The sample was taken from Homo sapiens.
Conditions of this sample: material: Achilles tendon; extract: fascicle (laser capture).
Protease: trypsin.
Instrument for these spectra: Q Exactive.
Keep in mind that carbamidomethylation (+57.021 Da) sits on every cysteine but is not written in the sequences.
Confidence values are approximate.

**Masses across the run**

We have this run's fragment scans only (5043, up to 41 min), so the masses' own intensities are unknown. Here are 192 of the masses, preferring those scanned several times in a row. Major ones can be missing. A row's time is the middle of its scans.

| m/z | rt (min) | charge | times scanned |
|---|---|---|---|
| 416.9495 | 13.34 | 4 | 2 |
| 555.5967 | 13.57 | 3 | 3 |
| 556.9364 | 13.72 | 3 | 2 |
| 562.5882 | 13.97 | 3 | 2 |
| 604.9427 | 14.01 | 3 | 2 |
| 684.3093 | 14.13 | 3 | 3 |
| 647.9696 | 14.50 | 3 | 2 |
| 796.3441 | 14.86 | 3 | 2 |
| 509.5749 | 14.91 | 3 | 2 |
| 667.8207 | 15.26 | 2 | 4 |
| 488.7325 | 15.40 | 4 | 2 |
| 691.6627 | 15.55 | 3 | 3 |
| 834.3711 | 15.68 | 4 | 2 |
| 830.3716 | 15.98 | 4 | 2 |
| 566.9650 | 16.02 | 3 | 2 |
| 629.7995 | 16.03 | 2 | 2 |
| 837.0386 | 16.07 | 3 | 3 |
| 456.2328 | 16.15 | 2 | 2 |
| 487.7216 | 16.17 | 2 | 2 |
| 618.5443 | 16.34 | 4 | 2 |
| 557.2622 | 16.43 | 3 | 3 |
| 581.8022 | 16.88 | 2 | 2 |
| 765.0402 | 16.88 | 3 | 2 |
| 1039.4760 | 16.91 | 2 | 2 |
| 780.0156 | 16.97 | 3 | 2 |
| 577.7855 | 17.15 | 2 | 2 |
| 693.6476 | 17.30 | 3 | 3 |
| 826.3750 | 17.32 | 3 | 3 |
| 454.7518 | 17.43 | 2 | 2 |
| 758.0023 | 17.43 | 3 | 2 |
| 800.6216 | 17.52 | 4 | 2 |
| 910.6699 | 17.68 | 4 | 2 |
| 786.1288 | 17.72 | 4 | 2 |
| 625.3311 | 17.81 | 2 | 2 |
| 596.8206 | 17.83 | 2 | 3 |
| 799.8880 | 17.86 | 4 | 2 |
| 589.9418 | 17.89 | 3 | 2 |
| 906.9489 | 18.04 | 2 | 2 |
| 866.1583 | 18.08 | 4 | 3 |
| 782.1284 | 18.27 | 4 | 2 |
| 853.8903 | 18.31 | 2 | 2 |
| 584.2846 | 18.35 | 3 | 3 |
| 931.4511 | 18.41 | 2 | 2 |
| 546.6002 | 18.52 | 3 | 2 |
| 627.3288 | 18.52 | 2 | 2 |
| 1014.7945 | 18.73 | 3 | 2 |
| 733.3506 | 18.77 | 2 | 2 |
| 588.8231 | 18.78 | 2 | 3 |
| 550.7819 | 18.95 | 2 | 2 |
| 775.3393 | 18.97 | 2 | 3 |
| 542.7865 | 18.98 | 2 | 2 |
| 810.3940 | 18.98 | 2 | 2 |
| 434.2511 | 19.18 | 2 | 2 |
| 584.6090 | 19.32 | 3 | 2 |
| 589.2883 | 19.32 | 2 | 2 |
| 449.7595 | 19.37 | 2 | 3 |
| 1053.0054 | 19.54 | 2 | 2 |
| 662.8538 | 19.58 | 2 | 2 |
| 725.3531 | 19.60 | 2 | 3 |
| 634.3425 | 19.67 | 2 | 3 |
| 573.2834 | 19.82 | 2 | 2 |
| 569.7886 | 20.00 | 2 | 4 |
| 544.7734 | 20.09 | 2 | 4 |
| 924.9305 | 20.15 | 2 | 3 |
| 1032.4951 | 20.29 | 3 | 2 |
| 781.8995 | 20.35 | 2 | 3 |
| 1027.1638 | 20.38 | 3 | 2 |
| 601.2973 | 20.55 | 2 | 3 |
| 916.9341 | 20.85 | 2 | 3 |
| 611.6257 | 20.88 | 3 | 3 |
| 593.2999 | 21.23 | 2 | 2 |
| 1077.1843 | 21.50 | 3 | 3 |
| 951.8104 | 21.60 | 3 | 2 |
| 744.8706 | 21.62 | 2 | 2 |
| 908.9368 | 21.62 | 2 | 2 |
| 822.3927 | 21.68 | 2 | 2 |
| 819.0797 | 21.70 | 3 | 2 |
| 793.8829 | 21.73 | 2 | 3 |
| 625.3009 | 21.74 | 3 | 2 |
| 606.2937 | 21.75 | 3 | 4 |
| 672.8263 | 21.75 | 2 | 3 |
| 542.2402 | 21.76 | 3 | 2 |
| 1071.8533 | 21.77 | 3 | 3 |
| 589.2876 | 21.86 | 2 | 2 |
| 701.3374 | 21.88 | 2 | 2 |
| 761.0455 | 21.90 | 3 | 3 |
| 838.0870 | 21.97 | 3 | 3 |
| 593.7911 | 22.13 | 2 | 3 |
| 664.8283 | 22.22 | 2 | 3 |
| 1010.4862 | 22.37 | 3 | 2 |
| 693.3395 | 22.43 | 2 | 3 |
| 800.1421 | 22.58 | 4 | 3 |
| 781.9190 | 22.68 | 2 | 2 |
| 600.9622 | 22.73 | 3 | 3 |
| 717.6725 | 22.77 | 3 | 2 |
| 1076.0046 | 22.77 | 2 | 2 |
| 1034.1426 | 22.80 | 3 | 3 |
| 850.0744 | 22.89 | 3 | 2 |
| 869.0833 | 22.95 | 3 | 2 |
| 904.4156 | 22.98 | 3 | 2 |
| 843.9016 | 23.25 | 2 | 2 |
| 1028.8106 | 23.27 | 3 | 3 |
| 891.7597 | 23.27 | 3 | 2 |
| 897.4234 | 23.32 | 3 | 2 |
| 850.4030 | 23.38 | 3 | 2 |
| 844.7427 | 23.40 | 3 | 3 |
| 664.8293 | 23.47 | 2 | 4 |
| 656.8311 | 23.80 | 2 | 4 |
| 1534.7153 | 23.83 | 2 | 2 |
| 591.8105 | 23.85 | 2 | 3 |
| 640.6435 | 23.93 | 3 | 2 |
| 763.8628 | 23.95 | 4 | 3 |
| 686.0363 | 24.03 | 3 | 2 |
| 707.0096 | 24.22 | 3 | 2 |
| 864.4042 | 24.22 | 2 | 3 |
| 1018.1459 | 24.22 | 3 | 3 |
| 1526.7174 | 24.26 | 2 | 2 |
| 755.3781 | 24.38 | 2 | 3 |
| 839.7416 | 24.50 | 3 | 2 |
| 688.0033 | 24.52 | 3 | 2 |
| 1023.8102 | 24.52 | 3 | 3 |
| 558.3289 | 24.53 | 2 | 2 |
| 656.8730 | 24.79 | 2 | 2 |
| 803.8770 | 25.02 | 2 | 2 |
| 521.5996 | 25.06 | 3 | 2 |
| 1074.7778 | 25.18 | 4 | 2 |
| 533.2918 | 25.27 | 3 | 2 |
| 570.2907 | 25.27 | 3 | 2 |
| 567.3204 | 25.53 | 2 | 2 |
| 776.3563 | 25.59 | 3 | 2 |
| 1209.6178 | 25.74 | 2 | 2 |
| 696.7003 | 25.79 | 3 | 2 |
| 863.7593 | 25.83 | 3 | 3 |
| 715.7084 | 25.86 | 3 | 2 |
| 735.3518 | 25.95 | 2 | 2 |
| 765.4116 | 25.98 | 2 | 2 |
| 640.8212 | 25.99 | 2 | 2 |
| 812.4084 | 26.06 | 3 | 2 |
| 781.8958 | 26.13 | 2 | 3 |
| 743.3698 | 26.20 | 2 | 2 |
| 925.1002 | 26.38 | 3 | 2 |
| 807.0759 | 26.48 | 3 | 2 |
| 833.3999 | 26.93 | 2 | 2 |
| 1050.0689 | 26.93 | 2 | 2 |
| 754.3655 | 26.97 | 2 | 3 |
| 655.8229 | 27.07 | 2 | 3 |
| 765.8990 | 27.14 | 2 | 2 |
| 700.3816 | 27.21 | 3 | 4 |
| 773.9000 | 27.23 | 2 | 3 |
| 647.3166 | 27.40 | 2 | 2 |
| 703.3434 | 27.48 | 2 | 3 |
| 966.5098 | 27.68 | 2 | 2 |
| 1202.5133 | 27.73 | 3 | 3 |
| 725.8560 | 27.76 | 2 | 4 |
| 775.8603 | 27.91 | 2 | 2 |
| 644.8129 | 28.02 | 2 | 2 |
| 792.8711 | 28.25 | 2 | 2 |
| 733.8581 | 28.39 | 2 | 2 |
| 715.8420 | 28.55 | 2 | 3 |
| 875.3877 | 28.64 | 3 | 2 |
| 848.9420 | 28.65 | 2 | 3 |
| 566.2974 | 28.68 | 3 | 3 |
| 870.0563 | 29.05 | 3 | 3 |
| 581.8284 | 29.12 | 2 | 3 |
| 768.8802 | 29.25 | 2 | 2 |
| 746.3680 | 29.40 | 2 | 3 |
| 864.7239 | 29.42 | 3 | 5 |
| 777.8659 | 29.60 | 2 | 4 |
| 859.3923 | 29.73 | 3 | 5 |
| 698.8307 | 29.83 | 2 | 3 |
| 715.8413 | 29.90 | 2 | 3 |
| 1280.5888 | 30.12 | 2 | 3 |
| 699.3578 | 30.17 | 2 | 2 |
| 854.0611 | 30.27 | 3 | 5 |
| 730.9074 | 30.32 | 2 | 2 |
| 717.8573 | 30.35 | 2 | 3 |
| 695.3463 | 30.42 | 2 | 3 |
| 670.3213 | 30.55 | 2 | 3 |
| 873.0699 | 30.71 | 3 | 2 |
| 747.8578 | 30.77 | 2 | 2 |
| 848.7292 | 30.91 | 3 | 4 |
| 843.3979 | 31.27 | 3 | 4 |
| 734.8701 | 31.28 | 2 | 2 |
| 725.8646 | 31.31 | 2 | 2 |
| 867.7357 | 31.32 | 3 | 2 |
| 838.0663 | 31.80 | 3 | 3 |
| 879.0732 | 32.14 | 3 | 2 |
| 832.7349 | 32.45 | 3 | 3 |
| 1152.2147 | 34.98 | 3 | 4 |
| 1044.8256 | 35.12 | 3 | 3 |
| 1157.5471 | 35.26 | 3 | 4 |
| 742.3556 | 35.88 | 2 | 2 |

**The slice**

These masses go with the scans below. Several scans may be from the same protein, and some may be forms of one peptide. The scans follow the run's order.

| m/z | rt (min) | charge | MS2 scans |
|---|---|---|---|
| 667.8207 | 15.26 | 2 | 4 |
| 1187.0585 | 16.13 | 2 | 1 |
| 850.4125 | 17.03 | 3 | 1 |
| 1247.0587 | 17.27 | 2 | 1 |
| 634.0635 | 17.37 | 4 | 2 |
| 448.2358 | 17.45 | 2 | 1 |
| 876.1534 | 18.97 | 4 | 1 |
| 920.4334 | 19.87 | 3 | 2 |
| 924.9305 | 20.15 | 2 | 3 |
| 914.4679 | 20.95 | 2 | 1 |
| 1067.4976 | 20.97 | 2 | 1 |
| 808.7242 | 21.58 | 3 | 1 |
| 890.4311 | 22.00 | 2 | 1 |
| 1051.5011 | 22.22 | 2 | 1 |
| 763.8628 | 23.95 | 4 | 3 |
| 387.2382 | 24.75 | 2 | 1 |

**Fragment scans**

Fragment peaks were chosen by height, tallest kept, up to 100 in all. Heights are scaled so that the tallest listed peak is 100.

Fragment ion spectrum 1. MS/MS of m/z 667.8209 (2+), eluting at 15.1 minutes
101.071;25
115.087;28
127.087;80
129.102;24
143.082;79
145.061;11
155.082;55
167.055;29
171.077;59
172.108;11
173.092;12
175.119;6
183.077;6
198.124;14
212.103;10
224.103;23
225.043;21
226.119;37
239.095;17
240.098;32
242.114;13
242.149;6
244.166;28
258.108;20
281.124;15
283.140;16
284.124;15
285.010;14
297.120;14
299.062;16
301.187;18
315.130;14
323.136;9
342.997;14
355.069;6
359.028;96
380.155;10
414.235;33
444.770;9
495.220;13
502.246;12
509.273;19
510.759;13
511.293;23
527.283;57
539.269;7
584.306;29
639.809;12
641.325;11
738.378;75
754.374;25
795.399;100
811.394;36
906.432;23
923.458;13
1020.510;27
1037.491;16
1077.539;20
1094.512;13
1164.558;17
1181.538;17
Shortlist:
#1 GP(+15.99)SGPQGPGGP(+15.99)P(+15.99)GPK 70%
Protein: Collagen alpha-1(I) chain (COL1A1, P02452), if the peptide is right
Assignments: 795.399 is y9 | 127.087 is internal-GP-CO | 143.082 is a2 | 738.378 is y8 | 171.077 is b2 | 527.283 is y5 | 155.082 is internal-GP | 226.119 is internal-PQ | 414.235 is y4 | 240.098 is b3-H2O | 584.306 is y6 | 244.166 is y2 | 1020.510 is y11 | 101.071 is immonium Q | 129.102 is y1-H2O | 906.432 is y10-NH3 | 224.103 is internal-SGP-H2O | 258.108 is b3 | 1077.539 is y12 | 301.187 is y3 | 1164.558 is y13 | 283.140 is internal-GPQ | 284.124 is internal-GP(+15.99)P(+15.99) | 315.130 is b4 | 198.124 is internal-PQ-CO | 297.120 is b4-H2O | 495.220 is internal-PGGP(+15.99)P(+15.99)G | 242.114 is internal-SGP | 923.458 is y10 | 510.759 is y11++ | 502.246 is y11-NH3++ | 641.325 is y7 | 145.061 is internal-SG | 212.103 is internal-GPG | 539.269 is y12++

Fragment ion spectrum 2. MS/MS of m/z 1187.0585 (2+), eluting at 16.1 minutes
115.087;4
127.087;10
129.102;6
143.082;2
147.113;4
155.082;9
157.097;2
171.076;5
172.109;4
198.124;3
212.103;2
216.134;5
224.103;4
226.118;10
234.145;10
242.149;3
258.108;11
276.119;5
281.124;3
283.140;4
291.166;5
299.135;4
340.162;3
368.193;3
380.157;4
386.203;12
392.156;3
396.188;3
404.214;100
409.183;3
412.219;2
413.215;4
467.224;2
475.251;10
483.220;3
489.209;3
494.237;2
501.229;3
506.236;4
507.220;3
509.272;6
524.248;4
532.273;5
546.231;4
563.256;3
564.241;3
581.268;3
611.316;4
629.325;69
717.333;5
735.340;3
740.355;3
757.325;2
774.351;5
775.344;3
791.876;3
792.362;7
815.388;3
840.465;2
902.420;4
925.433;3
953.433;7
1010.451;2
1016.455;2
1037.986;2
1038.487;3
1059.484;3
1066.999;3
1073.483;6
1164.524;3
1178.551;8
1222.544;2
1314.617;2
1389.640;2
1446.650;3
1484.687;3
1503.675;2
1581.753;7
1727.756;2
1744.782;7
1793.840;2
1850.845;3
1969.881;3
Shortlist:
#1 GPSGPQGPGGPP(+15.99)GP(+15.99)KGNSGEPGAP(+15.99)GSK 70%
Protein: Collagen alpha-1(I) chain (COL1A1, P02452), if the peptide is right
Assignments: 404.214 is y4 | 629.325 is y7 | 386.203 is y4-H2O | 258.108 is internal-P(+15.99)GS | 127.087 is a2 | 234.145 is y2 | 475.251 is y5 | 226.118 is internal-PQ | 155.082 is b2 | 1178.551 is p-NH3++ | 1744.782 is b20 | 1581.753 is y17 | 792.362 is b10 | 129.102 is y1-H2O | 1073.483 is y12 | 509.272 is internal-PP(+15.99)GP(+15.99)K | 216.134 is y2-H2O | 291.166 is y3 | 171.076 is internal-P(+15.99)G | 532.273 is y6 | 774.351 is b10-H2O | 717.333 is b9-H2O | 611.316 is y7-H2O | 283.140 is internal-GPQ | 524.248 is b6 | 902.420 is y10 | 224.103 is b3-H2O | 147.113 is y1 | 299.135 is b4 | 506.236 is b6-H2O | 413.215 is internal-P(+15.99)KGN | 1038.487 is y23++ 13C | 564.241 is b7-NH3 | 775.344 is b10-NH3 | 563.256 is b7-H2O | 483.220 is internal-PGAP(+15.99)GS | 198.124 is internal-PQ-CO | 281.124 is b4-H2O | 368.193 is a5 | 1969.881 is b23 | 581.268 is b7 | 340.162 is internal-GPQG | 815.388 is y9 | 507.220 is b6-NH3 | 735.340 is b9 | 1484.687 is y16 | 925.433 is y21++ | 1059.484 is b13 | 396.188 is b5 | 242.149 is internal-P(+15.99)K | 740.355 is y8-H2O | 494.237 is internal-PQGPGG | 1037.986 is y23++ | 1727.756 is b20-NH3 | 1016.455 is y11 | 467.224 is internal-PSGPQ | 412.219 is internal-P(+15.99)GP(+15.99)K | 143.082 is internal-P(+15.99)G-CO | 1314.617 is y14 | 212.103 is internal-GPG

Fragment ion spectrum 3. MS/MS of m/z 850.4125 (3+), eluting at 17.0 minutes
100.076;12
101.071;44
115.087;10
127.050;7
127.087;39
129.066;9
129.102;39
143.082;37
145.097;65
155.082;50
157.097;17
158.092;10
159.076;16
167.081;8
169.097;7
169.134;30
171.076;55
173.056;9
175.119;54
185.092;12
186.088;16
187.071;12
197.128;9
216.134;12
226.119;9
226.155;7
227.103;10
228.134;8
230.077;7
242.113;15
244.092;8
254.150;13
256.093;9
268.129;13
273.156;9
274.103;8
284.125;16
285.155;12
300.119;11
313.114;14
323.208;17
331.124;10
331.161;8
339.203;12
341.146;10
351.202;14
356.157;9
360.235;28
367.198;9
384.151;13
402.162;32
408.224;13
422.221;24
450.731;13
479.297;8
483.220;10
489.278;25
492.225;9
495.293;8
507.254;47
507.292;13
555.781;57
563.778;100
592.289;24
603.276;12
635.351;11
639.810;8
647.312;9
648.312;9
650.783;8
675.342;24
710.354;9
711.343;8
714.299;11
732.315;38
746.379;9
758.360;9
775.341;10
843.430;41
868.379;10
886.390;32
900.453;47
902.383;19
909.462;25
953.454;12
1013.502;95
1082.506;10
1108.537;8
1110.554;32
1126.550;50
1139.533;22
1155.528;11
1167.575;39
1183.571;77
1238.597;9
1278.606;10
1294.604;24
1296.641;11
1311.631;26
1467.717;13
Shortlist: no confident match

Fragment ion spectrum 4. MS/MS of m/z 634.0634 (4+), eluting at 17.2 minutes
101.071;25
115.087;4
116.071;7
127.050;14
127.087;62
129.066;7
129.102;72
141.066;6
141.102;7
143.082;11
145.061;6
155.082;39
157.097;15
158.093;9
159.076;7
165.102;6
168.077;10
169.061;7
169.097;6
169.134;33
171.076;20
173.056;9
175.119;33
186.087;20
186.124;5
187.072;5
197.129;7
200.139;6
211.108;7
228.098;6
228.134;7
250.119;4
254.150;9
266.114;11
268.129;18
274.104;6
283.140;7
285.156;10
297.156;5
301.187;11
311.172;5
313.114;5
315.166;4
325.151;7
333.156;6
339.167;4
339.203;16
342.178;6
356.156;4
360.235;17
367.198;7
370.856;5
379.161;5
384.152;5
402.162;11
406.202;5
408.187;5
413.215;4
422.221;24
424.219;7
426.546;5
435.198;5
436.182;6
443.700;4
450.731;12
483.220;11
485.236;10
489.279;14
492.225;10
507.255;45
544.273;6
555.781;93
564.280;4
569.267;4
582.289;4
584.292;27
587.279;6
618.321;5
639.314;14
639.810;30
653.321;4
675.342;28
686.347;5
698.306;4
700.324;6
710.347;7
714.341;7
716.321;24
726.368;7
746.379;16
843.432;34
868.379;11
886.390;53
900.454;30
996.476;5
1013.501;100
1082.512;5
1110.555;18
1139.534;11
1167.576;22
Shortlist:
#1 GDTGAKGEP(+15.99)GPVGVQGPP(+15.99)GPAGEEGKR 75%
Protein: Collagen alpha-1(I) chain (COL1A1, P02452), if the peptide is right
Assignments: 1013.501 is y10 | 555.781 is y11++ | 129.102 is internal-VG-CO | 127.087 is internal-GP-CO | 886.390 is b10 | 507.255 is y10++ | 155.082 is internal-GP | 843.432 is y8 | 169.134 is internal-PV-CO | 175.119 is y1 | 639.810 is y13-NH3++ | 900.454 is y9 | 675.342 is y6 | 584.292 is y12++ | 101.071 is immonium Q | 422.221 is y8++ | 716.321 is b8 | 1167.576 is y12 | 171.076 is internal-P(+15.99)G | 186.087 is internal-QG | 268.129 is internal-P(+15.99)GP | 1110.555 is y11 | 360.235 is y3 | 746.379 is y7 | 157.097 is internal-VG | 639.314 is y13-H2O++ | 489.279 is y4 | 450.731 is y9++ | 868.379 is b10-H2O | 143.082 is internal-P(+15.99)G-CO | 1139.534 is b13 | 483.220 is b11-H2O++ | 402.162 is b5 | 492.225 is b11++ | 285.156 is internal-GVQ | 254.150 is internal-GPV | 173.056 is b2 | 158.093 is y1-NH3 | 169.061 is internal-GE-H2O | 197.129 is internal-PV | 211.108 is internal-PP(+15.99) | 141.102 is internal-PA-CO | 325.151 is internal-GPP(+15.99)G | 726.368 is y15++ | 129.066 is internal-GA | 367.198 is internal-P(+15.99)GPV | 228.134 is internal-VQ | 424.219 is internal-P(+15.99)GPVG | 283.140 is internal-QGP | 159.076 is internal-TG | 141.066 is internal-TG-H2O | 342.178 is internal-GVQG | 145.061 is a2 | 200.139 is internal-AK | 169.097 is internal-PA | 587.279 is b7 | 274.104 is b3 | 618.321 is y5 | 384.152 is b5-H2O | 187.072 is internal-GE | 313.114 is b4-H2O | 370.856 is y11+++ | 1082.512 is b12 | 297.156 is internal-KGE-H2O | 311.172 is internal-GPVG | 996.476 is y10-NH3 | 186.124 is internal-KG | 315.166 is internal-KGE | 569.267 is b7-H2O | 339.167 is internal-P(+15.99)GPA | 698.306 is b8-H2O | 443.700 is b10++ | 413.215 is y8-H2O++

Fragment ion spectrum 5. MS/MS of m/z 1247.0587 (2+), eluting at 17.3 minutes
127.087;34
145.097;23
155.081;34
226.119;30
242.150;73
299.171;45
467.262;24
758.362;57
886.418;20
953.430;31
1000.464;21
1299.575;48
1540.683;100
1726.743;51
Shortlist:
#1 GDAGPAGP(+15.99)KGEPGSP(+15.99)GENGAP(+15.99)GQMGPR 15%
#2 GDAGP(+15.99)AGPKGEPGSP(+15.99)GENGAP(+15.99)GQMGPR 15%
The peaks do not settle the modification site.
Protein: Collagen alpha-1(I) chain (COL1A1, P02452), if the peptide is right
Assignments, assuming the first: 1540.683 is y16 | 242.150 is internal-P(+15.99)K | 758.362 is y7 | 1726.743 is y18 | 1299.575 is y13 | 299.171 is internal-GP(+15.99)K | 155.081 is internal-GP | 127.087 is internal-GP-CO | 953.430 is b11 | 226.119 is internal-AGP | 467.262 is internal-PAGP(+15.99)K | 1000.464 is y10 | 886.418 is y9

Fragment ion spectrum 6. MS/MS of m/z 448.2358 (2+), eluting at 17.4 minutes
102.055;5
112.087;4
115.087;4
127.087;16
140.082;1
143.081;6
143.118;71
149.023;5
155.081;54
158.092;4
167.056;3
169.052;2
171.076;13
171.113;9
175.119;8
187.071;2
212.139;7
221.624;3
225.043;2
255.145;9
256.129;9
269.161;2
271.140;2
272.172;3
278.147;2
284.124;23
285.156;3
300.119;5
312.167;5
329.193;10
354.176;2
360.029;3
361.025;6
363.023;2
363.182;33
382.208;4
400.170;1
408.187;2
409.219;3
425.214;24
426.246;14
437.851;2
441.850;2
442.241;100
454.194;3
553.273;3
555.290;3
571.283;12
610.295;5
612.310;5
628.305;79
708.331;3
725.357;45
Shortlist:
#1 GLPGEP(+15.99)GPR 75%
Protein: Collagen alpha-1(V) chain (COL5A1, P20908), if the peptide is right
Assignments: 442.241 is y4 | 628.305 is y6 | 143.118 is a2 | 155.081 is internal-PG | 725.357 is y7 | 363.182 is y7++ | 425.214 is y4-NH3 | 284.124 is internal-PGE | 127.087 is internal-PG-CO | 171.076 is internal-P(+15.99)G | 571.283 is y5 | 329.193 is y3 | 255.145 is y2-NH3 | 171.113 is b2 | 175.119 is y1 | 143.081 is internal-P(+15.99)G-CO | 300.119 is internal-GEP(+15.99) | 102.055 is immonium E | 610.295 is y6-H2O | 312.167 is y3-NH3 | 158.092 is y1-NH3 | 112.087 is immonium R-NH3 | 272.172 is y2 | 454.194 is internal-PGEP(+15.99)G | 553.273 is y5-H2O | 221.624 is y4++ | 708.331 is y7-NH3 | 187.071 is internal-GE | 354.176 is y7-H2O++

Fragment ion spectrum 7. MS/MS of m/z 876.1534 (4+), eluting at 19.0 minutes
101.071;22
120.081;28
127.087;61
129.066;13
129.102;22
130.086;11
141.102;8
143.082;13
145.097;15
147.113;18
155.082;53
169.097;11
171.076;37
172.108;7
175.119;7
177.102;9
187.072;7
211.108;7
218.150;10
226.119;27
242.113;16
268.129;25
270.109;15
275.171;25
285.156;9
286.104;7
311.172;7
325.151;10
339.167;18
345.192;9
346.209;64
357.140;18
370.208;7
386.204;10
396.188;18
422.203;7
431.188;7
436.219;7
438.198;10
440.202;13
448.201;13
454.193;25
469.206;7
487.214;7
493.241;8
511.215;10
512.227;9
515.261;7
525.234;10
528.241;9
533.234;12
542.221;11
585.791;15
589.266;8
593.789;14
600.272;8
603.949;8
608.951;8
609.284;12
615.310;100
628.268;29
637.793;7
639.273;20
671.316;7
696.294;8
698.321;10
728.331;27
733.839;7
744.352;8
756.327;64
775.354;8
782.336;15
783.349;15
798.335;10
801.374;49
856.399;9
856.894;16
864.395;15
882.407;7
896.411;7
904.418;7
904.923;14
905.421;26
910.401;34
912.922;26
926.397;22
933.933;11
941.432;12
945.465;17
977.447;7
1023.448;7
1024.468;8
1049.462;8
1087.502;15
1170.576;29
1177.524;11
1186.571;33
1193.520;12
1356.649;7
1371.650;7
Shortlist: unidentified

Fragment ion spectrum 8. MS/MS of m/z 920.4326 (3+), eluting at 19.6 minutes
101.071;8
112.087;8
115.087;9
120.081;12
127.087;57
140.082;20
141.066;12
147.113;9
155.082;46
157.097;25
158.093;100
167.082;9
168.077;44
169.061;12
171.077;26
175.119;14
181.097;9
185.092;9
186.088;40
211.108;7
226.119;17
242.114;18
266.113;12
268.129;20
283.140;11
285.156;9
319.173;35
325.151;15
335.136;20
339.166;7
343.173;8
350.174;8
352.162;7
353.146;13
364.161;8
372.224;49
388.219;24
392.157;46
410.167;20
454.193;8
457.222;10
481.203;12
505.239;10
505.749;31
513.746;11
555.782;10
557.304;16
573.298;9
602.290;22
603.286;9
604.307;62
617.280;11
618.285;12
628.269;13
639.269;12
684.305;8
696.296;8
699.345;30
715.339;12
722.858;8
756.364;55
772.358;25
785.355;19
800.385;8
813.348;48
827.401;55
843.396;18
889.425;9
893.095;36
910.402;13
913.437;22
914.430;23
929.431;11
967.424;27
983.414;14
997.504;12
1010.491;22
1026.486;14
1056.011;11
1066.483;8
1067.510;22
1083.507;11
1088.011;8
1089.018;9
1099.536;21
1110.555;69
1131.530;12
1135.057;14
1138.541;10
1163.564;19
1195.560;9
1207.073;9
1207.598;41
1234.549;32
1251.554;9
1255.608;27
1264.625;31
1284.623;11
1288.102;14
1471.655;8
Shortlist:
#1 QGPSGASGERGPP(+15.99)GPM(+15.99)GPP(+15.99)GLAGPPGESGR 35%
#2 QGPSGASGERGPP(+15.99)GP(+15.99)MGPP(+15.99)GLAGPPGESGR 30%
The peaks do not settle the modification site.
Protein: Collagen alpha-1(I) chain (COL1A1, P02452), if the peptide is right
Assignments, assuming the first: 158.093 is a2 | 1110.555 is y12 | 604.307 is y13++ | 127.087 is internal-GP-CO | 827.401 is y9 | 756.364 is y8 | 155.082 is internal-GP | 168.077 is b2-H2O | 1207.598 is y13 | 186.088 is b2 | 319.173 is y3 | 1234.549 is b14-NH3 | 1264.625 is y14 | 699.345 is y7 | 967.424 is b11-NH3 | 171.077 is internal-P(+15.99)G | 157.097 is internal-PS-CO | 914.430 is p-H2O+++ | 602.290 is y6 | 1099.536 is y24-CH4SO++ | 268.129 is internal-GPP(+15.99) | 410.167 is b5-NH3 | 1163.564 is y26-CH4SO++ | 242.114 is internal-GPS | 226.119 is internal-AGP | 325.151 is internal-GPP(+15.99)G | 175.119 is y1 | 910.402 is b20++ | 353.146 is b4-NH3 | 266.113 is b3-NH3 | 1131.530 is y24++ | 481.203 is b6-NH3 | 997.504 is y11 | 169.061 is b2-NH3 | 283.140 is b3 | 617.280 is b14-H2O++ | 1056.011 is y23-CH4SO++ | 555.782 is y12++ | 505.239 is y5 | 185.092 is internal-PS | 1195.560 is y26++ | 167.082 is internal-PS-H2O | 101.071 is a1 | 1088.011 is y23++ | 343.173 is internal-GER | 350.174 is y7++ | 112.087 is immonium R-NH3 | 352.162 is b4-H2O | 211.108 is internal-PP(+15.99)

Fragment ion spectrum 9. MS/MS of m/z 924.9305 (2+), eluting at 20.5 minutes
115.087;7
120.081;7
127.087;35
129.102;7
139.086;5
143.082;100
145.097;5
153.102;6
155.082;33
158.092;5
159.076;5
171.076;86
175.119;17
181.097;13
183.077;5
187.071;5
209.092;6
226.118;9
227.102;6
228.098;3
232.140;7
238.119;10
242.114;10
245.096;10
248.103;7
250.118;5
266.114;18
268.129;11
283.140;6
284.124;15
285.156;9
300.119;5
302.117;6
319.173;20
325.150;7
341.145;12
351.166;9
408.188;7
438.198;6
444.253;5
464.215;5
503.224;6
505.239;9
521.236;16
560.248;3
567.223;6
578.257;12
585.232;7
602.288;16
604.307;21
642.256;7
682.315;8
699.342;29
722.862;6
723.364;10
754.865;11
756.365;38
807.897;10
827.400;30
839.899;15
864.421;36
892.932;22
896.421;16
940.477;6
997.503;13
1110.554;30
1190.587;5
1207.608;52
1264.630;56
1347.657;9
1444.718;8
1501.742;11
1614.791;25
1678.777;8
Shortlist:
#1 GP(+15.99)P(+15.99)GPM(+15.99)GPP(+15.99)GLAGPPGESGR 35%
#2 GP(+15.99)P(+15.99)GPM(+15.99)GPP(+15.99)GIAGPPGESGR 35%
#3 GP(+15.99)P(+15.99)GP(+15.99)MGPP(+15.99)GLAGPPGESGR 5%
Protein: Collagen alpha-1(I) chain (COL1A1, P02452), if the peptide is right
Assignments, assuming the first: 143.082 is a2 | 171.076 is b2 | 1264.630 is y14 | 1207.608 is y13 | 756.365 is y8 | 864.421 is y19-CH4SO++ | 127.087 is internal-GP-CO | 155.082 is internal-GP | 827.400 is y9 | 1110.554 is y12 | 699.342 is y7 | 1614.791 is y18-CH4SO | 892.932 is p-CH4SO++ | 604.307 is y13++ | 319.173 is y3 | 266.114 is b3-H2O | 175.119 is y1 | 521.236 is b6-CH4SO | 896.421 is y19++ | 602.288 is y6 | 839.899 is y18++ | 284.124 is b3 | 997.503 is y11 | 341.145 is b4 | 578.257 is b7-CH4SO | 268.129 is internal-P(+15.99)GP | 754.865 is y16++ | 1501.742 is y17-CH4SO | 245.096 is internal-PM(+15.99) | 807.897 is y18-CH4SO++ | 723.364 is y16-CH4SO++ 13C | 505.239 is y5 | 1347.657 is y15-CH4SO | 226.118 is internal-AGP | 682.315 is y7-NH3 | 1678.777 is y18 | 1444.718 is y16-CH4SO | 585.232 is b6 | 325.150 is internal-GPP(+15.99)G | 642.256 is b7 | 232.140 is y2 | 722.862 is y16-CH4SO++ | 302.117 is internal-GPM(+15.99) | 227.102 is internal-P(+15.99)P(+15.99) | 438.198 is b5 | 940.477 is y10 | 567.223 is b6-H2O | 159.076 is internal-GE-CO | 187.071 is internal-GE | 158.092 is y1-NH3 | 1190.587 is y13-NH3

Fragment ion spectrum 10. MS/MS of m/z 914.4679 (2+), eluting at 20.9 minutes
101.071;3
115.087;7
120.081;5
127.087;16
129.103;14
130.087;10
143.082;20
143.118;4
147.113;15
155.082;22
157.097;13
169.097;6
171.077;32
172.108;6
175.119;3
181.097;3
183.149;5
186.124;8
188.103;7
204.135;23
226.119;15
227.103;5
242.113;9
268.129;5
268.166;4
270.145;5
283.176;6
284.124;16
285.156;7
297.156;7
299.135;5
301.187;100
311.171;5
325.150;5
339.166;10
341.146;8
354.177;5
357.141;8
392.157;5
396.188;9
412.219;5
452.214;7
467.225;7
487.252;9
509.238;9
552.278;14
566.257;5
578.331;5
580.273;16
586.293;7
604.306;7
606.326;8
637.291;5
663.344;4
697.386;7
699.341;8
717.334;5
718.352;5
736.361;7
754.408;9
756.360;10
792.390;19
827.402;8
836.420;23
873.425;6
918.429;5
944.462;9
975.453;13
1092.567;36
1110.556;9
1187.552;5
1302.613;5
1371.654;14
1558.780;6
Shortlist:
#1 VGP(+15.99)P(+15.99)GPAGAP(+15.99)GPAGPLGEPGK 35%
Protein: Collagen alpha-2(V) chain (COL5A2, P05997), if the peptide is right
Assignments: 301.187 is y3 | 1092.567 is y12 | 836.420 is y19++ | 204.135 is y2 | 284.124 is internal-GP(+15.99)P(+15.99) | 147.113 is y1 | 226.119 is internal-GPA | 129.103 is a2 | 157.097 is b2 | 339.166 is internal-P(+15.99)GPA | 130.087 is y1-NH3 | 396.188 is internal-P(+15.99)GPAG | 509.238 is internal-P(+15.99)P(+15.99)GPAG | 242.113 is internal-GAP(+15.99) | 754.408 is y8 | 487.252 is y5 | 186.124 is y2-H2O | 341.146 is internal-GP(+15.99)P(+15.99)G | 736.361 is b9 | 467.225 is internal-P(+15.99)GPAGA | 697.386 is y7 | 452.214 is internal-P(+15.99)P(+15.99)GPA | 297.156 is internal-PAGA | 283.176 is y3-H2O | 1558.780 is y18 | 268.129 is internal-P(+15.99)GP | 412.219 is y4-H2O | 299.135 is internal-GAP(+15.99)G | 270.145 is b3 | 718.352 is b9-H2O | 268.166 is internal-GPL

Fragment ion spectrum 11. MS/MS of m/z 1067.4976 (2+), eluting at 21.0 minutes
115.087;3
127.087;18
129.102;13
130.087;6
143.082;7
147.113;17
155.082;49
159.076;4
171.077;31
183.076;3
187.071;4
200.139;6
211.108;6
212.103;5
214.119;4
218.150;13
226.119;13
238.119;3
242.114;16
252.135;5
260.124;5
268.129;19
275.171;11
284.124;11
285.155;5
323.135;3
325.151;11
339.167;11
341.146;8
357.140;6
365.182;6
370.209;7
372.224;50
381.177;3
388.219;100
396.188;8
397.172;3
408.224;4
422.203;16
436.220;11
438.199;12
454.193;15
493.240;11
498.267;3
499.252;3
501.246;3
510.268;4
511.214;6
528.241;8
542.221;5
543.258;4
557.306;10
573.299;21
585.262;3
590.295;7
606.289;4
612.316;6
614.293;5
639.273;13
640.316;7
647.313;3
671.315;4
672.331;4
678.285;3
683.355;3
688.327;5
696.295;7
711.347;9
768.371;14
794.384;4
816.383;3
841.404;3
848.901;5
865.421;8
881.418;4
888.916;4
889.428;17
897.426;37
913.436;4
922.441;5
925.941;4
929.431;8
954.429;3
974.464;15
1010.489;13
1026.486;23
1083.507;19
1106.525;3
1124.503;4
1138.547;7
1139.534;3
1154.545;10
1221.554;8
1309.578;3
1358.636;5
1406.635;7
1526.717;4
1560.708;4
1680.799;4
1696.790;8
Shortlist:
#1 GEPGPP(+15.99)GPAGFAGPP(+15.99)GADGQP(+15.99)GAK 70%
Protein: Collagen alpha-1(I) chain (COL1A1, P02452), if the peptide is right
Assignments: 388.219 is y4 | 897.426 is y20++ | 1026.486 is y11 | 573.299 is y6 | 1083.507 is y12 | 268.129 is internal-GPP(+15.99) | 147.113 is y1 | 242.114 is internal-P(+15.99)GA | 422.203 is internal-PGPP(+15.99)G | 974.464 is y22++ | 454.193 is internal-PP(+15.99)GAD | 218.150 is y2 | 129.102 is y1-H2O | 226.119 is internal-GPA | 438.199 is b5 | 325.151 is internal-GPP(+15.99)G | 284.124 is b3 | 436.220 is internal-PP(+15.99)GPA | 339.167 is internal-P(+15.99)GPA | 275.171 is y3 | 493.240 is internal-PP(+15.99)GPAG | 1154.545 is y13 | 929.431 is y10 | 341.146 is b4 | 396.188 is internal-P(+15.99)GPAG | 1696.790 is y19 | 370.209 is y4-H2O | 511.214 is internal-PP(+15.99)GADG | 130.087 is y1-NH3 | 200.139 is y2-H2O | 365.182 is internal-PGPP(+15.99) | 357.140 is internal-P(+15.99)GAD | 688.327 is y7 | 252.135 is internal-PGP | 848.901 is y19++ | 542.221 is internal-P(+15.99)GADGQ | 1358.636 is y15 | 925.941 is y21++ | 159.076 is a2 | 187.071 is b2 | 1526.717 is y17 | 543.258 is internal-P(+15.99)GPAGF | 888.916 is y20-NH3++ | 323.135 is b4-H2O | 499.252 is y5-NH3 | 381.177 is internal-EPGP | 501.246 is internal-PAGFAG | 816.383 is y9

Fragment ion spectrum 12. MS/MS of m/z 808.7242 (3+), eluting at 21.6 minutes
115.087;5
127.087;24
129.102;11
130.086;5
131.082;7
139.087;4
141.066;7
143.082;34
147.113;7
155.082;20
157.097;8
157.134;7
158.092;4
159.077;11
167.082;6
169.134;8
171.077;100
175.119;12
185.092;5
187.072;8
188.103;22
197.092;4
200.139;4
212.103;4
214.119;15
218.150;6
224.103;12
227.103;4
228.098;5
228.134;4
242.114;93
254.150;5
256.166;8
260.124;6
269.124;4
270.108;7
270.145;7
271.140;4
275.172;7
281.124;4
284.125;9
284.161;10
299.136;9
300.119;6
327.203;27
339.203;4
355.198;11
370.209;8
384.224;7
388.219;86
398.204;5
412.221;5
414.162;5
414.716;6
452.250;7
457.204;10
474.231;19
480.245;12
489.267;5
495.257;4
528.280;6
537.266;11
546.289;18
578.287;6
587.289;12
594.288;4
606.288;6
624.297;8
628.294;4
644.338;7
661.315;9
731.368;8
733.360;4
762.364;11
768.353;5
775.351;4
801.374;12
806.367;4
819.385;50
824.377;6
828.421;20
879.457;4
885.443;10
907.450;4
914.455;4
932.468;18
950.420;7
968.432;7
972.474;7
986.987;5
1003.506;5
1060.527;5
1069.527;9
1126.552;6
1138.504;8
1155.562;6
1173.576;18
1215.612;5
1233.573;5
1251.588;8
Shortlist:
#1 GETGPP(+15.99)GP(+15.99)VGSP(+15.99)GLP(+15.99)GAIGTDGTP(+15.99)GAK 35%
#2 GETGP(+15.99)P(+15.99)GPVGSP(+15.99)GLP(+15.99)GAIGTDGTP(+15.99)GAK 35%
The peaks do not settle the modification site.
Protein: Collagen alpha-2(V) chain (COL5A2, P05997), if the peptide is right
Assignments, assuming the first: 242.114 is internal-P(+15.99)GA | 388.219 is y4 | 819.385 is y9 | 546.289 is y6 | 932.468 is y10 | 1173.576 is y13 | 587.289 is y13++ | 480.245 is internal-PP(+15.99)GP(+15.99)V | 801.374 is y9-H2O | 129.102 is y1-H2O | 537.266 is internal-PP(+15.99)GP(+15.99)VG | 355.198 is internal-LP(+15.99)GA | 159.077 is a2 | 762.364 is y8 | 284.161 is internal-P(+15.99)GL | 284.125 is internal-P(+15.99)GP(+15.99) | 661.315 is y7 | 370.209 is y4-H2O | 187.072 is b2 | 1251.588 is b14 | 1138.504 is b13 | 968.432 is b11 | 950.420 is b11-H2O | 275.172 is y3 | 270.145 is internal-GP(+15.99)V | 270.108 is b3-H2O | 147.113 is y1 | 578.287 is y13-H2O++ | 218.150 is y2 | 528.280 is y6-H2O | 824.377 is b9 | 1155.562 is y13-H2O | 260.124 is a3 | 489.267 is y5 | 412.221 is internal-P(+15.99)GAIG | 1233.573 is b14-H2O | 1060.527 is y12 | 1003.506 is y11 | 130.086 is y1-NH3 | 806.367 is b9-H2O | 200.139 is y2-H2O | 914.455 is y10-H2O

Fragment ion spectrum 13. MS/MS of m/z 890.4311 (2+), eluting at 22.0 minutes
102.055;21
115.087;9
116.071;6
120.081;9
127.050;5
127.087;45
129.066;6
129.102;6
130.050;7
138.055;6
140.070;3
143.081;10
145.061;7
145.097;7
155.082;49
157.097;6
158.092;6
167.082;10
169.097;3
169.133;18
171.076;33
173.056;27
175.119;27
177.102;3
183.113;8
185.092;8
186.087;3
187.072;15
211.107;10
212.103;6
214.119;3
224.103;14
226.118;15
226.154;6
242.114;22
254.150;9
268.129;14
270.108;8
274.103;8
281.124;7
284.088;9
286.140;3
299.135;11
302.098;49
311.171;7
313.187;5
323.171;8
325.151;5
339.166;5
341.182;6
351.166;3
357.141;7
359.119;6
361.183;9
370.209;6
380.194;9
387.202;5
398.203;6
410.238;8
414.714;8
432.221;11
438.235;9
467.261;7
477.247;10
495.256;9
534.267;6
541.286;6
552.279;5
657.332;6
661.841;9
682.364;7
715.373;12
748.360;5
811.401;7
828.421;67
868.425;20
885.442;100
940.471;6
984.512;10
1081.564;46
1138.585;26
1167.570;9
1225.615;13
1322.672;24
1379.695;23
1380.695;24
Shortlist:
#1 DGEVGPSGPVGP(+15.99)P(+15.99)GLAGER 75%
Protein: Collagen alpha-2(V) chain (COL5A2, P05997), if the peptide is right
Assignments: 885.442 is y9 | 828.421 is y8 | 155.082 is internal-GP | 302.098 is b3 | 1081.564 is y11 | 127.087 is internal-GP-CO | 171.076 is internal-GP(+15.99) | 175.119 is y1 | 173.056 is b2 | 1138.585 is y12 | 1322.672 is y14 | 1380.695 is y15 13C | 1379.695 is y15 | 242.114 is internal-GPS | 102.055 is immonium E | 187.072 is internal-GE | 224.103 is internal-GPS-H2O | 268.129 is internal-GEV-H2O | 1225.615 is y13 | 715.373 is y7 | 299.135 is internal-GPSG | 432.221 is y4 | 143.081 is internal-GP(+15.99)-CO | 984.512 is y10 | 167.082 is internal-PS-H2O | 438.235 is internal-PSGPV | 661.841 is y14++ | 254.150 is internal-VGP | 361.183 is y3 | 495.256 is internal-PSGPVG | 284.088 is b3-H2O | 274.103 is a3 | 185.092 is internal-PS | 811.401 is y8-NH3 | 311.171 is internal-GPVG | 145.061 is a2 | 541.286 is y11++ | 157.097 is internal-VG | 129.102 is internal-VG-CO | 158.092 is y1-NH3 | 341.182 is internal-VGPS | 129.066 is internal-AG | 339.166 is internal-PSGP | 286.140 is internal-GEV

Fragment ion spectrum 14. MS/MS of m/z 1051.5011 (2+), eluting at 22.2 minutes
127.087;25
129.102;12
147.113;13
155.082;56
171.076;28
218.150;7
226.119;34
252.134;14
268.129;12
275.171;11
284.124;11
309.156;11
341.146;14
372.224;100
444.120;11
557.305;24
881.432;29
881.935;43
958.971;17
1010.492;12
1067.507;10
Shortlist:
#1 GEPGPPGPAGFAGPP(+15.99)GADGQPGAK 35%
Protein: Collagen alpha-1(I) chain (COL1A1, P02452), if the peptide is right
Assignments: 372.224 is y4 | 155.082 is internal-PG | 881.935 is y20++ 13C | 226.119 is internal-QP | 881.432 is y20++ | 171.076 is internal-P(+15.99)G | 127.087 is internal-PG-CO | 557.305 is y6 | 341.146 is b4 | 252.134 is internal-PGP | 147.113 is y1 | 268.129 is internal-GPP(+15.99) | 1010.492 is y11 | 129.102 is y1-H2O | 284.124 is b3 | 275.171 is y3 | 309.156 is internal-GPPG | 1067.507 is y12 | 218.150 is y2

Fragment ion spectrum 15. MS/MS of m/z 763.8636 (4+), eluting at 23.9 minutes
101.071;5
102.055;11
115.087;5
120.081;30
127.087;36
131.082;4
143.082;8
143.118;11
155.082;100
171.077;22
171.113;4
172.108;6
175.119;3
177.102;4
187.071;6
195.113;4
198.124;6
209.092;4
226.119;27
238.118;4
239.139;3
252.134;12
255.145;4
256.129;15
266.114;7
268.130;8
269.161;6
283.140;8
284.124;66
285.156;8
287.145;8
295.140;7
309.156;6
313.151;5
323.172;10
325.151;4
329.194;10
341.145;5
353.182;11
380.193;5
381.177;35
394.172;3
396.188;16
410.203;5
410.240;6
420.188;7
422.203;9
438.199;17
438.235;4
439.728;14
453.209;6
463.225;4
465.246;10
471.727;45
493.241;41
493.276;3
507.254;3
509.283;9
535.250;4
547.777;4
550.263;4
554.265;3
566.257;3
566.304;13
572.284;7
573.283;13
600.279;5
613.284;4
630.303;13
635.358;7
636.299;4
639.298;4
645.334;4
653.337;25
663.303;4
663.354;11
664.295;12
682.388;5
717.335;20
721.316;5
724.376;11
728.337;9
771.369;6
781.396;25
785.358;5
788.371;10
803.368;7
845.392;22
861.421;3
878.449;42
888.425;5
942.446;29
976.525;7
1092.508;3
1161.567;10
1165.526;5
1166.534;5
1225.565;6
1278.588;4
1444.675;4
Shortlist:
#1 GLP(+15.99)GPPGAP(+15.99)GPQGFQGPPGEPGEPGASGPM(+15.99)GPR 20%
#2 GLP(+15.99)GPPGAP(+15.99)GPQGFQGPPGEPGEPGASGP(+15.99)MGPR 15%
The peaks do not settle the modification site.
Protein: Collagen alpha-1(I) chain (COL1A1, P02452), if the peptide is right
Assignments, assuming the first: 284.124 is internal-PGE | 471.727 is y10++ | 878.449 is y10-CH4SO | 493.241 is internal-P(+15.99)GPPGA | 381.177 is internal-PPGE | 120.081 is immonium F | 942.446 is y10 | 226.119 is internal-PGA | 653.337 is y7-CH4SO | 781.396 is y9-CH4SO | 845.392 is y9 | 717.335 is y7 | 438.199 is internal-PGEPG | 396.188 is internal-P(+15.99)GPQ | 439.728 is y10-CH4SO++ | 630.303 is y6 | 566.304 is y6-CH4SO | 573.283 is y5 | 252.134 is internal-GPP | 143.118 is a2 | 724.376 is y8-CH4SO | 102.055 is immonium E | 329.194 is y3 | 323.172 is b4-H2O | 788.371 is y8 | 1161.567 is y13-CH4SO | 509.283 is y5-CH4SO | 422.203 is internal-P(+15.99)GPPG | 287.145 is y5++ | 268.130 is internal-P(+15.99)GP | 283.140 is internal-GPQ | 266.114 is internal-PGE-H2O | 803.368 is y17++ | 410.240 is a5 | 1225.565 is y13 | 771.369 is y17-CH4SO++ | 309.156 is internal-GPPG | 453.209 is internal-P(+15.99)GPQG | 313.151 is internal-PGAS | 341.145 is internal-GEPG | 600.279 is internal-P(+15.99)GPQGF | 380.193 is internal-QGPP | 101.071 is immonium Q | 255.145 is y2-NH3 | 613.284 is y13++ | 171.113 is b2 | 535.250 is internal-PPGEPG | 645.334 is b8-H2O | 438.235 is b5 | 1444.675 is y16-CH4SO | 175.119 is y1

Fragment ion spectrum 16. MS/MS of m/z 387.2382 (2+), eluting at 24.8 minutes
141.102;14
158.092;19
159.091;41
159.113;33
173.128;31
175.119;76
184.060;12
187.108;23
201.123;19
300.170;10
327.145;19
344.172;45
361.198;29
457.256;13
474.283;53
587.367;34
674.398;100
Shortlist:
#1 VSLKGNR 90%
Protein: Bcl-2-associated transcription factor 1 (BCLAF1, Q9NYF8)
Assignments: 674.398 is y6 | 175.119 is y1 | 474.283 is y4 | 587.367 is y5 | 159.113 is a2 | 173.128 is internal-SL-CO | 187.108 is b2 | 201.123 is internal-SL | 158.092 is y1-NH3 | 457.256 is y4-NH3 | 300.170 is internal-KGN

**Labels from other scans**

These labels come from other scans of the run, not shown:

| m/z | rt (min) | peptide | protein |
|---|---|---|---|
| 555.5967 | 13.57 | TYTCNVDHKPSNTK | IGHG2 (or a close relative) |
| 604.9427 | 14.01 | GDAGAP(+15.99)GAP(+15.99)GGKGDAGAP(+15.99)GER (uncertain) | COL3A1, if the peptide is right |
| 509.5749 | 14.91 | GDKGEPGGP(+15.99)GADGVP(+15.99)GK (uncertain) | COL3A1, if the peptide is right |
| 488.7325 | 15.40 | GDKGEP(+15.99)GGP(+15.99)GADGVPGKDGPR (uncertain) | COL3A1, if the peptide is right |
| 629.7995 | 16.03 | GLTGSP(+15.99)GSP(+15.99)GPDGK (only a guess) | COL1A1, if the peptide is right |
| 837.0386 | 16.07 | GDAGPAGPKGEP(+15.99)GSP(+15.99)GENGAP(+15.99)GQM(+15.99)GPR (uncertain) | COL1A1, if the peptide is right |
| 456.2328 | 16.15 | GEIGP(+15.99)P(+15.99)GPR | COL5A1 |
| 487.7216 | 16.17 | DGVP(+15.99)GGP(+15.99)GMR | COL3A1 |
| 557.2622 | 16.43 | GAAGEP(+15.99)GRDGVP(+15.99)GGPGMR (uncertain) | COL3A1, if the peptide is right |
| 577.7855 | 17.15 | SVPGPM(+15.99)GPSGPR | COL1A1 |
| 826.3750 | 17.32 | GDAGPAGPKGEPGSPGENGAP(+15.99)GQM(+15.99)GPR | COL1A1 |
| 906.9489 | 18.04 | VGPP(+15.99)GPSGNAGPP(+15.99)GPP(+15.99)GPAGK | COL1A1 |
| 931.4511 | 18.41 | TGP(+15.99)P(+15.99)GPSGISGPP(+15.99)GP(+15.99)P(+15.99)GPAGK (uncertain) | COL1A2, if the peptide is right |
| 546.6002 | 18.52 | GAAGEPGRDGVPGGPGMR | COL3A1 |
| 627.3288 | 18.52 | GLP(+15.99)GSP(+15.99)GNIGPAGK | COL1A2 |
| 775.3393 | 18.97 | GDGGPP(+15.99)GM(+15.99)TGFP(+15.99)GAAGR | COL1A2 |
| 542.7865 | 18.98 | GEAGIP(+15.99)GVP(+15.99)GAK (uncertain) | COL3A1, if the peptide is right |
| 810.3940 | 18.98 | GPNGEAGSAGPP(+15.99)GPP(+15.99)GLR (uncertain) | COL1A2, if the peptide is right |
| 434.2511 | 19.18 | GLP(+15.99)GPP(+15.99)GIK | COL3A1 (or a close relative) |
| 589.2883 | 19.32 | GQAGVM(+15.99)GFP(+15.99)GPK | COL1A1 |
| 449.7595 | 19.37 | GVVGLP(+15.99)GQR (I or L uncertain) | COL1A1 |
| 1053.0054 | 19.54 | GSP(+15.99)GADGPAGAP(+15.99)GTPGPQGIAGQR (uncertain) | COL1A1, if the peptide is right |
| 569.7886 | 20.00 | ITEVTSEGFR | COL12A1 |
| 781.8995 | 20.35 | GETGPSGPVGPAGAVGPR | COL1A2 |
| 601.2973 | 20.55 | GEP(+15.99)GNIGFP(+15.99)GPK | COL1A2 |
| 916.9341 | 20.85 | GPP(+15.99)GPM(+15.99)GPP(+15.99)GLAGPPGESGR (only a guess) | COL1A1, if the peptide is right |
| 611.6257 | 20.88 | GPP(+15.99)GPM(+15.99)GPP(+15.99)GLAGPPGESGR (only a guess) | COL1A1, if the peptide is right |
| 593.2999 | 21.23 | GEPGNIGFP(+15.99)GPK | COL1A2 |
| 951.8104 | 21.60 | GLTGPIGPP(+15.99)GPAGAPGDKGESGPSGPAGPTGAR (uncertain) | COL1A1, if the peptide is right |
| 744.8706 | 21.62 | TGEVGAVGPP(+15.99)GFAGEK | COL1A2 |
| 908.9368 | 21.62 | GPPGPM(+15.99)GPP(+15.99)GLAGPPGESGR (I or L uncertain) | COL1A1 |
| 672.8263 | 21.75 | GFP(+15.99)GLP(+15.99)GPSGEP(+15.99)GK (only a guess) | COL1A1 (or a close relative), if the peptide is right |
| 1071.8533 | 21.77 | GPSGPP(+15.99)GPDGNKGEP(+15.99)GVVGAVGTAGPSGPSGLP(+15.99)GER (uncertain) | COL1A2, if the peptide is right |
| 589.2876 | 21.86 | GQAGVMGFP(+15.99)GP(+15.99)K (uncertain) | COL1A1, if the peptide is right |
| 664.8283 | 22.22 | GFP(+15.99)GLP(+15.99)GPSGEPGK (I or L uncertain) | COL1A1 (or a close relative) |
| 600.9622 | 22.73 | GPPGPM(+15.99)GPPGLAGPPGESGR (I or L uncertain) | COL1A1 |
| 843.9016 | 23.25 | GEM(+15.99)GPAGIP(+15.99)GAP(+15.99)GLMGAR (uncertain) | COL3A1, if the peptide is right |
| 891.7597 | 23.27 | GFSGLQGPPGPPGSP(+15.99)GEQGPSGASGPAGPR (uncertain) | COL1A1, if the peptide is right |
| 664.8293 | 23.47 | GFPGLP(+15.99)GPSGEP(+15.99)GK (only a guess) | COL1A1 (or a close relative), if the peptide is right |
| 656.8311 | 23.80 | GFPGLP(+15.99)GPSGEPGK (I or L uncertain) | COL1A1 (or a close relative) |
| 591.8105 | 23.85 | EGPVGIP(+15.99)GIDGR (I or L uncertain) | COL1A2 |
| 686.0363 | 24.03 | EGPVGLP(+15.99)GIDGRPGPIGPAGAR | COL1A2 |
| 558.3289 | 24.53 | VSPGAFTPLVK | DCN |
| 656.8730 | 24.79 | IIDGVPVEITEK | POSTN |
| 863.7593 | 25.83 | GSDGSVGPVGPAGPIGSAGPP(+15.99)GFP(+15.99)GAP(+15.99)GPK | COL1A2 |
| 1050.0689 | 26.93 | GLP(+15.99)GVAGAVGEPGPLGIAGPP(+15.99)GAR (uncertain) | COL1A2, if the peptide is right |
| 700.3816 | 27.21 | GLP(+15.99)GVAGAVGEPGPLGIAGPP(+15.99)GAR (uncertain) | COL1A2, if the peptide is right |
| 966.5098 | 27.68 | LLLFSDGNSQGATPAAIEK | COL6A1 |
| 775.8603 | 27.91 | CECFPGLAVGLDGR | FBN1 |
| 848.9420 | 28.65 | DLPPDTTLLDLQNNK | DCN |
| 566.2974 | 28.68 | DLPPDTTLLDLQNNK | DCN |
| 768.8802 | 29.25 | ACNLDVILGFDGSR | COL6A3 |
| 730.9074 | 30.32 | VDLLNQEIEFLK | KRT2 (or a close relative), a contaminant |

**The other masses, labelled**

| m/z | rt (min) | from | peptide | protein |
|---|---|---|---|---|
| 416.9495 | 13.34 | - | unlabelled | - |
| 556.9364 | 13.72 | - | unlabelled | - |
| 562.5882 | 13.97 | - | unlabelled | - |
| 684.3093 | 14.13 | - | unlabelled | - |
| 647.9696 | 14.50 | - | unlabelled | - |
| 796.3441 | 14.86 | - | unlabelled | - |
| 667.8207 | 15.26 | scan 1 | GP(+15.99)SGPQGPGGP(+15.99)P(+15.99)GPK (uncertain) | COL1A1, if the peptide is right |
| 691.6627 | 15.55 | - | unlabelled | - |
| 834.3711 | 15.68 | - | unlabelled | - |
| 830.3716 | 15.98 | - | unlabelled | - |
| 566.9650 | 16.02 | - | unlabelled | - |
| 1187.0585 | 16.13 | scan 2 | GPSGPQGPGGPP(+15.99)GP(+15.99)KGNSGEPGAP(+15.99)GSK (uncertain) | COL1A1, if the peptide is right |
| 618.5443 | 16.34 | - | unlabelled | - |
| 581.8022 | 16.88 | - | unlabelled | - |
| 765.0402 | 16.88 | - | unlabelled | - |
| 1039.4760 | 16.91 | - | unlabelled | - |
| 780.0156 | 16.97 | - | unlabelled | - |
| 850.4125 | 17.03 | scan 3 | unlabelled | - |
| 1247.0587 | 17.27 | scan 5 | GDAGPAGP(+15.99)KGEPGSP(+15.99)GENGAP(+15.99)GQMGPR (only a guess) | COL1A1, if the peptide is right |
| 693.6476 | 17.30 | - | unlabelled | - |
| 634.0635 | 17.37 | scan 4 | GDTGAKGEP(+15.99)GPVGVQGPP(+15.99)GPAGEEGKR (uncertain) | COL1A1, if the peptide is right |
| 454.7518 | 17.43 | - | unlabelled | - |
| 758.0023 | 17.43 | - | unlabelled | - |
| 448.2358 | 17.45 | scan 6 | GLPGEP(+15.99)GPR (uncertain) | COL5A1, if the peptide is right |
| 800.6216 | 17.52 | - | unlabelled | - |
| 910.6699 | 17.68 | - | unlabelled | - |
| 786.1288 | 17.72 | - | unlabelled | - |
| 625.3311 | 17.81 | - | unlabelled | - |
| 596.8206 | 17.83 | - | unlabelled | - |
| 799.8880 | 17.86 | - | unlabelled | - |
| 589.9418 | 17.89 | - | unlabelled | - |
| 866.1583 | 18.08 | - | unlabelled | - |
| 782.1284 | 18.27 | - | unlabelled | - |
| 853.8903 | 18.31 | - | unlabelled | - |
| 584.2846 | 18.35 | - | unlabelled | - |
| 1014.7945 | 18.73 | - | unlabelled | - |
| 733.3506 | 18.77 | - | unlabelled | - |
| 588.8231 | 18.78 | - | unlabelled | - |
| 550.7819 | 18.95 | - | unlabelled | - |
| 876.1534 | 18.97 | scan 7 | unlabelled | - |
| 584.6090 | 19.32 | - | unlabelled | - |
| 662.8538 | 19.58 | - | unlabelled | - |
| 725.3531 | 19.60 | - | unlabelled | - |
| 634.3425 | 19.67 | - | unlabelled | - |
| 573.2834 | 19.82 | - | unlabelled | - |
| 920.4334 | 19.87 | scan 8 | QGPSGASGERGPP(+15.99)GPM(+15.99)GPP(+15.99)GLAGPPGESGR (only a guess) | COL1A1, if the peptide is right |
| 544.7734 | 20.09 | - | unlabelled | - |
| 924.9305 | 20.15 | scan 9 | GP(+15.99)P(+15.99)GPM(+15.99)GPP(+15.99)GLAGPPGESGR (only a guess) | COL1A1, if the peptide is right |
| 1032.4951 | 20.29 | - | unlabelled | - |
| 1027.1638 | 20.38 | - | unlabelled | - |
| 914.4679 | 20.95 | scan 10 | VGP(+15.99)P(+15.99)GPAGAP(+15.99)GPAGPLGEPGK (only a guess) | COL5A2, if the peptide is right |
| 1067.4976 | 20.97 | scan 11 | GEPGPP(+15.99)GPAGFAGPP(+15.99)GADGQP(+15.99)GAK (uncertain) | COL1A1, if the peptide is right |
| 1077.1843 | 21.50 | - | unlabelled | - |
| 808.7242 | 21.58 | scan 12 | GETGPP(+15.99)GP(+15.99)VGSP(+15.99)GLP(+15.99)GAIGTDGTP(+15.99)GAK (only a guess) | COL5A2, if the peptide is right |
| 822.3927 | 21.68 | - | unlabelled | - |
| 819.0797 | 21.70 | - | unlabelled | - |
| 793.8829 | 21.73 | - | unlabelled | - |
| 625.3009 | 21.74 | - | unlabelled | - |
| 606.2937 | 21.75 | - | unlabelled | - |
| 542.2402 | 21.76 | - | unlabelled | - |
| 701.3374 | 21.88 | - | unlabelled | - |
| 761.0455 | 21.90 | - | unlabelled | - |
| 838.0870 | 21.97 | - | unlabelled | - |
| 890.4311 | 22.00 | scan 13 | DGEVGPSGPVGP(+15.99)P(+15.99)GLAGER (uncertain) | COL5A2, if the peptide is right |
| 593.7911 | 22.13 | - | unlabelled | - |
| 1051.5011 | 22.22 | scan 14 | GEPGPPGPAGFAGPP(+15.99)GADGQPGAK (only a guess) | COL1A1, if the peptide is right |
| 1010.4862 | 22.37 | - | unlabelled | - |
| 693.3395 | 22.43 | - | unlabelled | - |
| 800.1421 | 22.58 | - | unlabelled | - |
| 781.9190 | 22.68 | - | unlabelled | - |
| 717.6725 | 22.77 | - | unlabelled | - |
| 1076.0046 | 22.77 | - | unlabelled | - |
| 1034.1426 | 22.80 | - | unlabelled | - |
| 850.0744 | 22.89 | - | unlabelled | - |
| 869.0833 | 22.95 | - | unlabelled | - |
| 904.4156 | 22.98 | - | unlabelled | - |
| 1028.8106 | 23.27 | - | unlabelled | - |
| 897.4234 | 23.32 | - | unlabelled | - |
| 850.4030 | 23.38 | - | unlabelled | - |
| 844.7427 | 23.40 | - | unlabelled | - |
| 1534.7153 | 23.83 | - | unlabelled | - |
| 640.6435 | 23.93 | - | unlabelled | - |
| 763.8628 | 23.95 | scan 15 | GLP(+15.99)GPPGAP(+15.99)GPQGFQGPPGEPGEPGASGPM(+15.99)GPR (only a guess) | COL1A1, if the peptide is right |
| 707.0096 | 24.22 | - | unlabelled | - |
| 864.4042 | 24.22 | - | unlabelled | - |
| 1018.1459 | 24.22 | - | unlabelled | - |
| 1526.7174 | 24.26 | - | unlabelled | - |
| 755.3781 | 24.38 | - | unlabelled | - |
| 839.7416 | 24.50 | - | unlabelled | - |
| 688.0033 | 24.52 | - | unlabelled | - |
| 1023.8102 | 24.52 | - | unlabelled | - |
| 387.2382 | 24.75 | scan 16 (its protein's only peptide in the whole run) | VSLKGNR | BCLAF1 (rests on one peptide) |
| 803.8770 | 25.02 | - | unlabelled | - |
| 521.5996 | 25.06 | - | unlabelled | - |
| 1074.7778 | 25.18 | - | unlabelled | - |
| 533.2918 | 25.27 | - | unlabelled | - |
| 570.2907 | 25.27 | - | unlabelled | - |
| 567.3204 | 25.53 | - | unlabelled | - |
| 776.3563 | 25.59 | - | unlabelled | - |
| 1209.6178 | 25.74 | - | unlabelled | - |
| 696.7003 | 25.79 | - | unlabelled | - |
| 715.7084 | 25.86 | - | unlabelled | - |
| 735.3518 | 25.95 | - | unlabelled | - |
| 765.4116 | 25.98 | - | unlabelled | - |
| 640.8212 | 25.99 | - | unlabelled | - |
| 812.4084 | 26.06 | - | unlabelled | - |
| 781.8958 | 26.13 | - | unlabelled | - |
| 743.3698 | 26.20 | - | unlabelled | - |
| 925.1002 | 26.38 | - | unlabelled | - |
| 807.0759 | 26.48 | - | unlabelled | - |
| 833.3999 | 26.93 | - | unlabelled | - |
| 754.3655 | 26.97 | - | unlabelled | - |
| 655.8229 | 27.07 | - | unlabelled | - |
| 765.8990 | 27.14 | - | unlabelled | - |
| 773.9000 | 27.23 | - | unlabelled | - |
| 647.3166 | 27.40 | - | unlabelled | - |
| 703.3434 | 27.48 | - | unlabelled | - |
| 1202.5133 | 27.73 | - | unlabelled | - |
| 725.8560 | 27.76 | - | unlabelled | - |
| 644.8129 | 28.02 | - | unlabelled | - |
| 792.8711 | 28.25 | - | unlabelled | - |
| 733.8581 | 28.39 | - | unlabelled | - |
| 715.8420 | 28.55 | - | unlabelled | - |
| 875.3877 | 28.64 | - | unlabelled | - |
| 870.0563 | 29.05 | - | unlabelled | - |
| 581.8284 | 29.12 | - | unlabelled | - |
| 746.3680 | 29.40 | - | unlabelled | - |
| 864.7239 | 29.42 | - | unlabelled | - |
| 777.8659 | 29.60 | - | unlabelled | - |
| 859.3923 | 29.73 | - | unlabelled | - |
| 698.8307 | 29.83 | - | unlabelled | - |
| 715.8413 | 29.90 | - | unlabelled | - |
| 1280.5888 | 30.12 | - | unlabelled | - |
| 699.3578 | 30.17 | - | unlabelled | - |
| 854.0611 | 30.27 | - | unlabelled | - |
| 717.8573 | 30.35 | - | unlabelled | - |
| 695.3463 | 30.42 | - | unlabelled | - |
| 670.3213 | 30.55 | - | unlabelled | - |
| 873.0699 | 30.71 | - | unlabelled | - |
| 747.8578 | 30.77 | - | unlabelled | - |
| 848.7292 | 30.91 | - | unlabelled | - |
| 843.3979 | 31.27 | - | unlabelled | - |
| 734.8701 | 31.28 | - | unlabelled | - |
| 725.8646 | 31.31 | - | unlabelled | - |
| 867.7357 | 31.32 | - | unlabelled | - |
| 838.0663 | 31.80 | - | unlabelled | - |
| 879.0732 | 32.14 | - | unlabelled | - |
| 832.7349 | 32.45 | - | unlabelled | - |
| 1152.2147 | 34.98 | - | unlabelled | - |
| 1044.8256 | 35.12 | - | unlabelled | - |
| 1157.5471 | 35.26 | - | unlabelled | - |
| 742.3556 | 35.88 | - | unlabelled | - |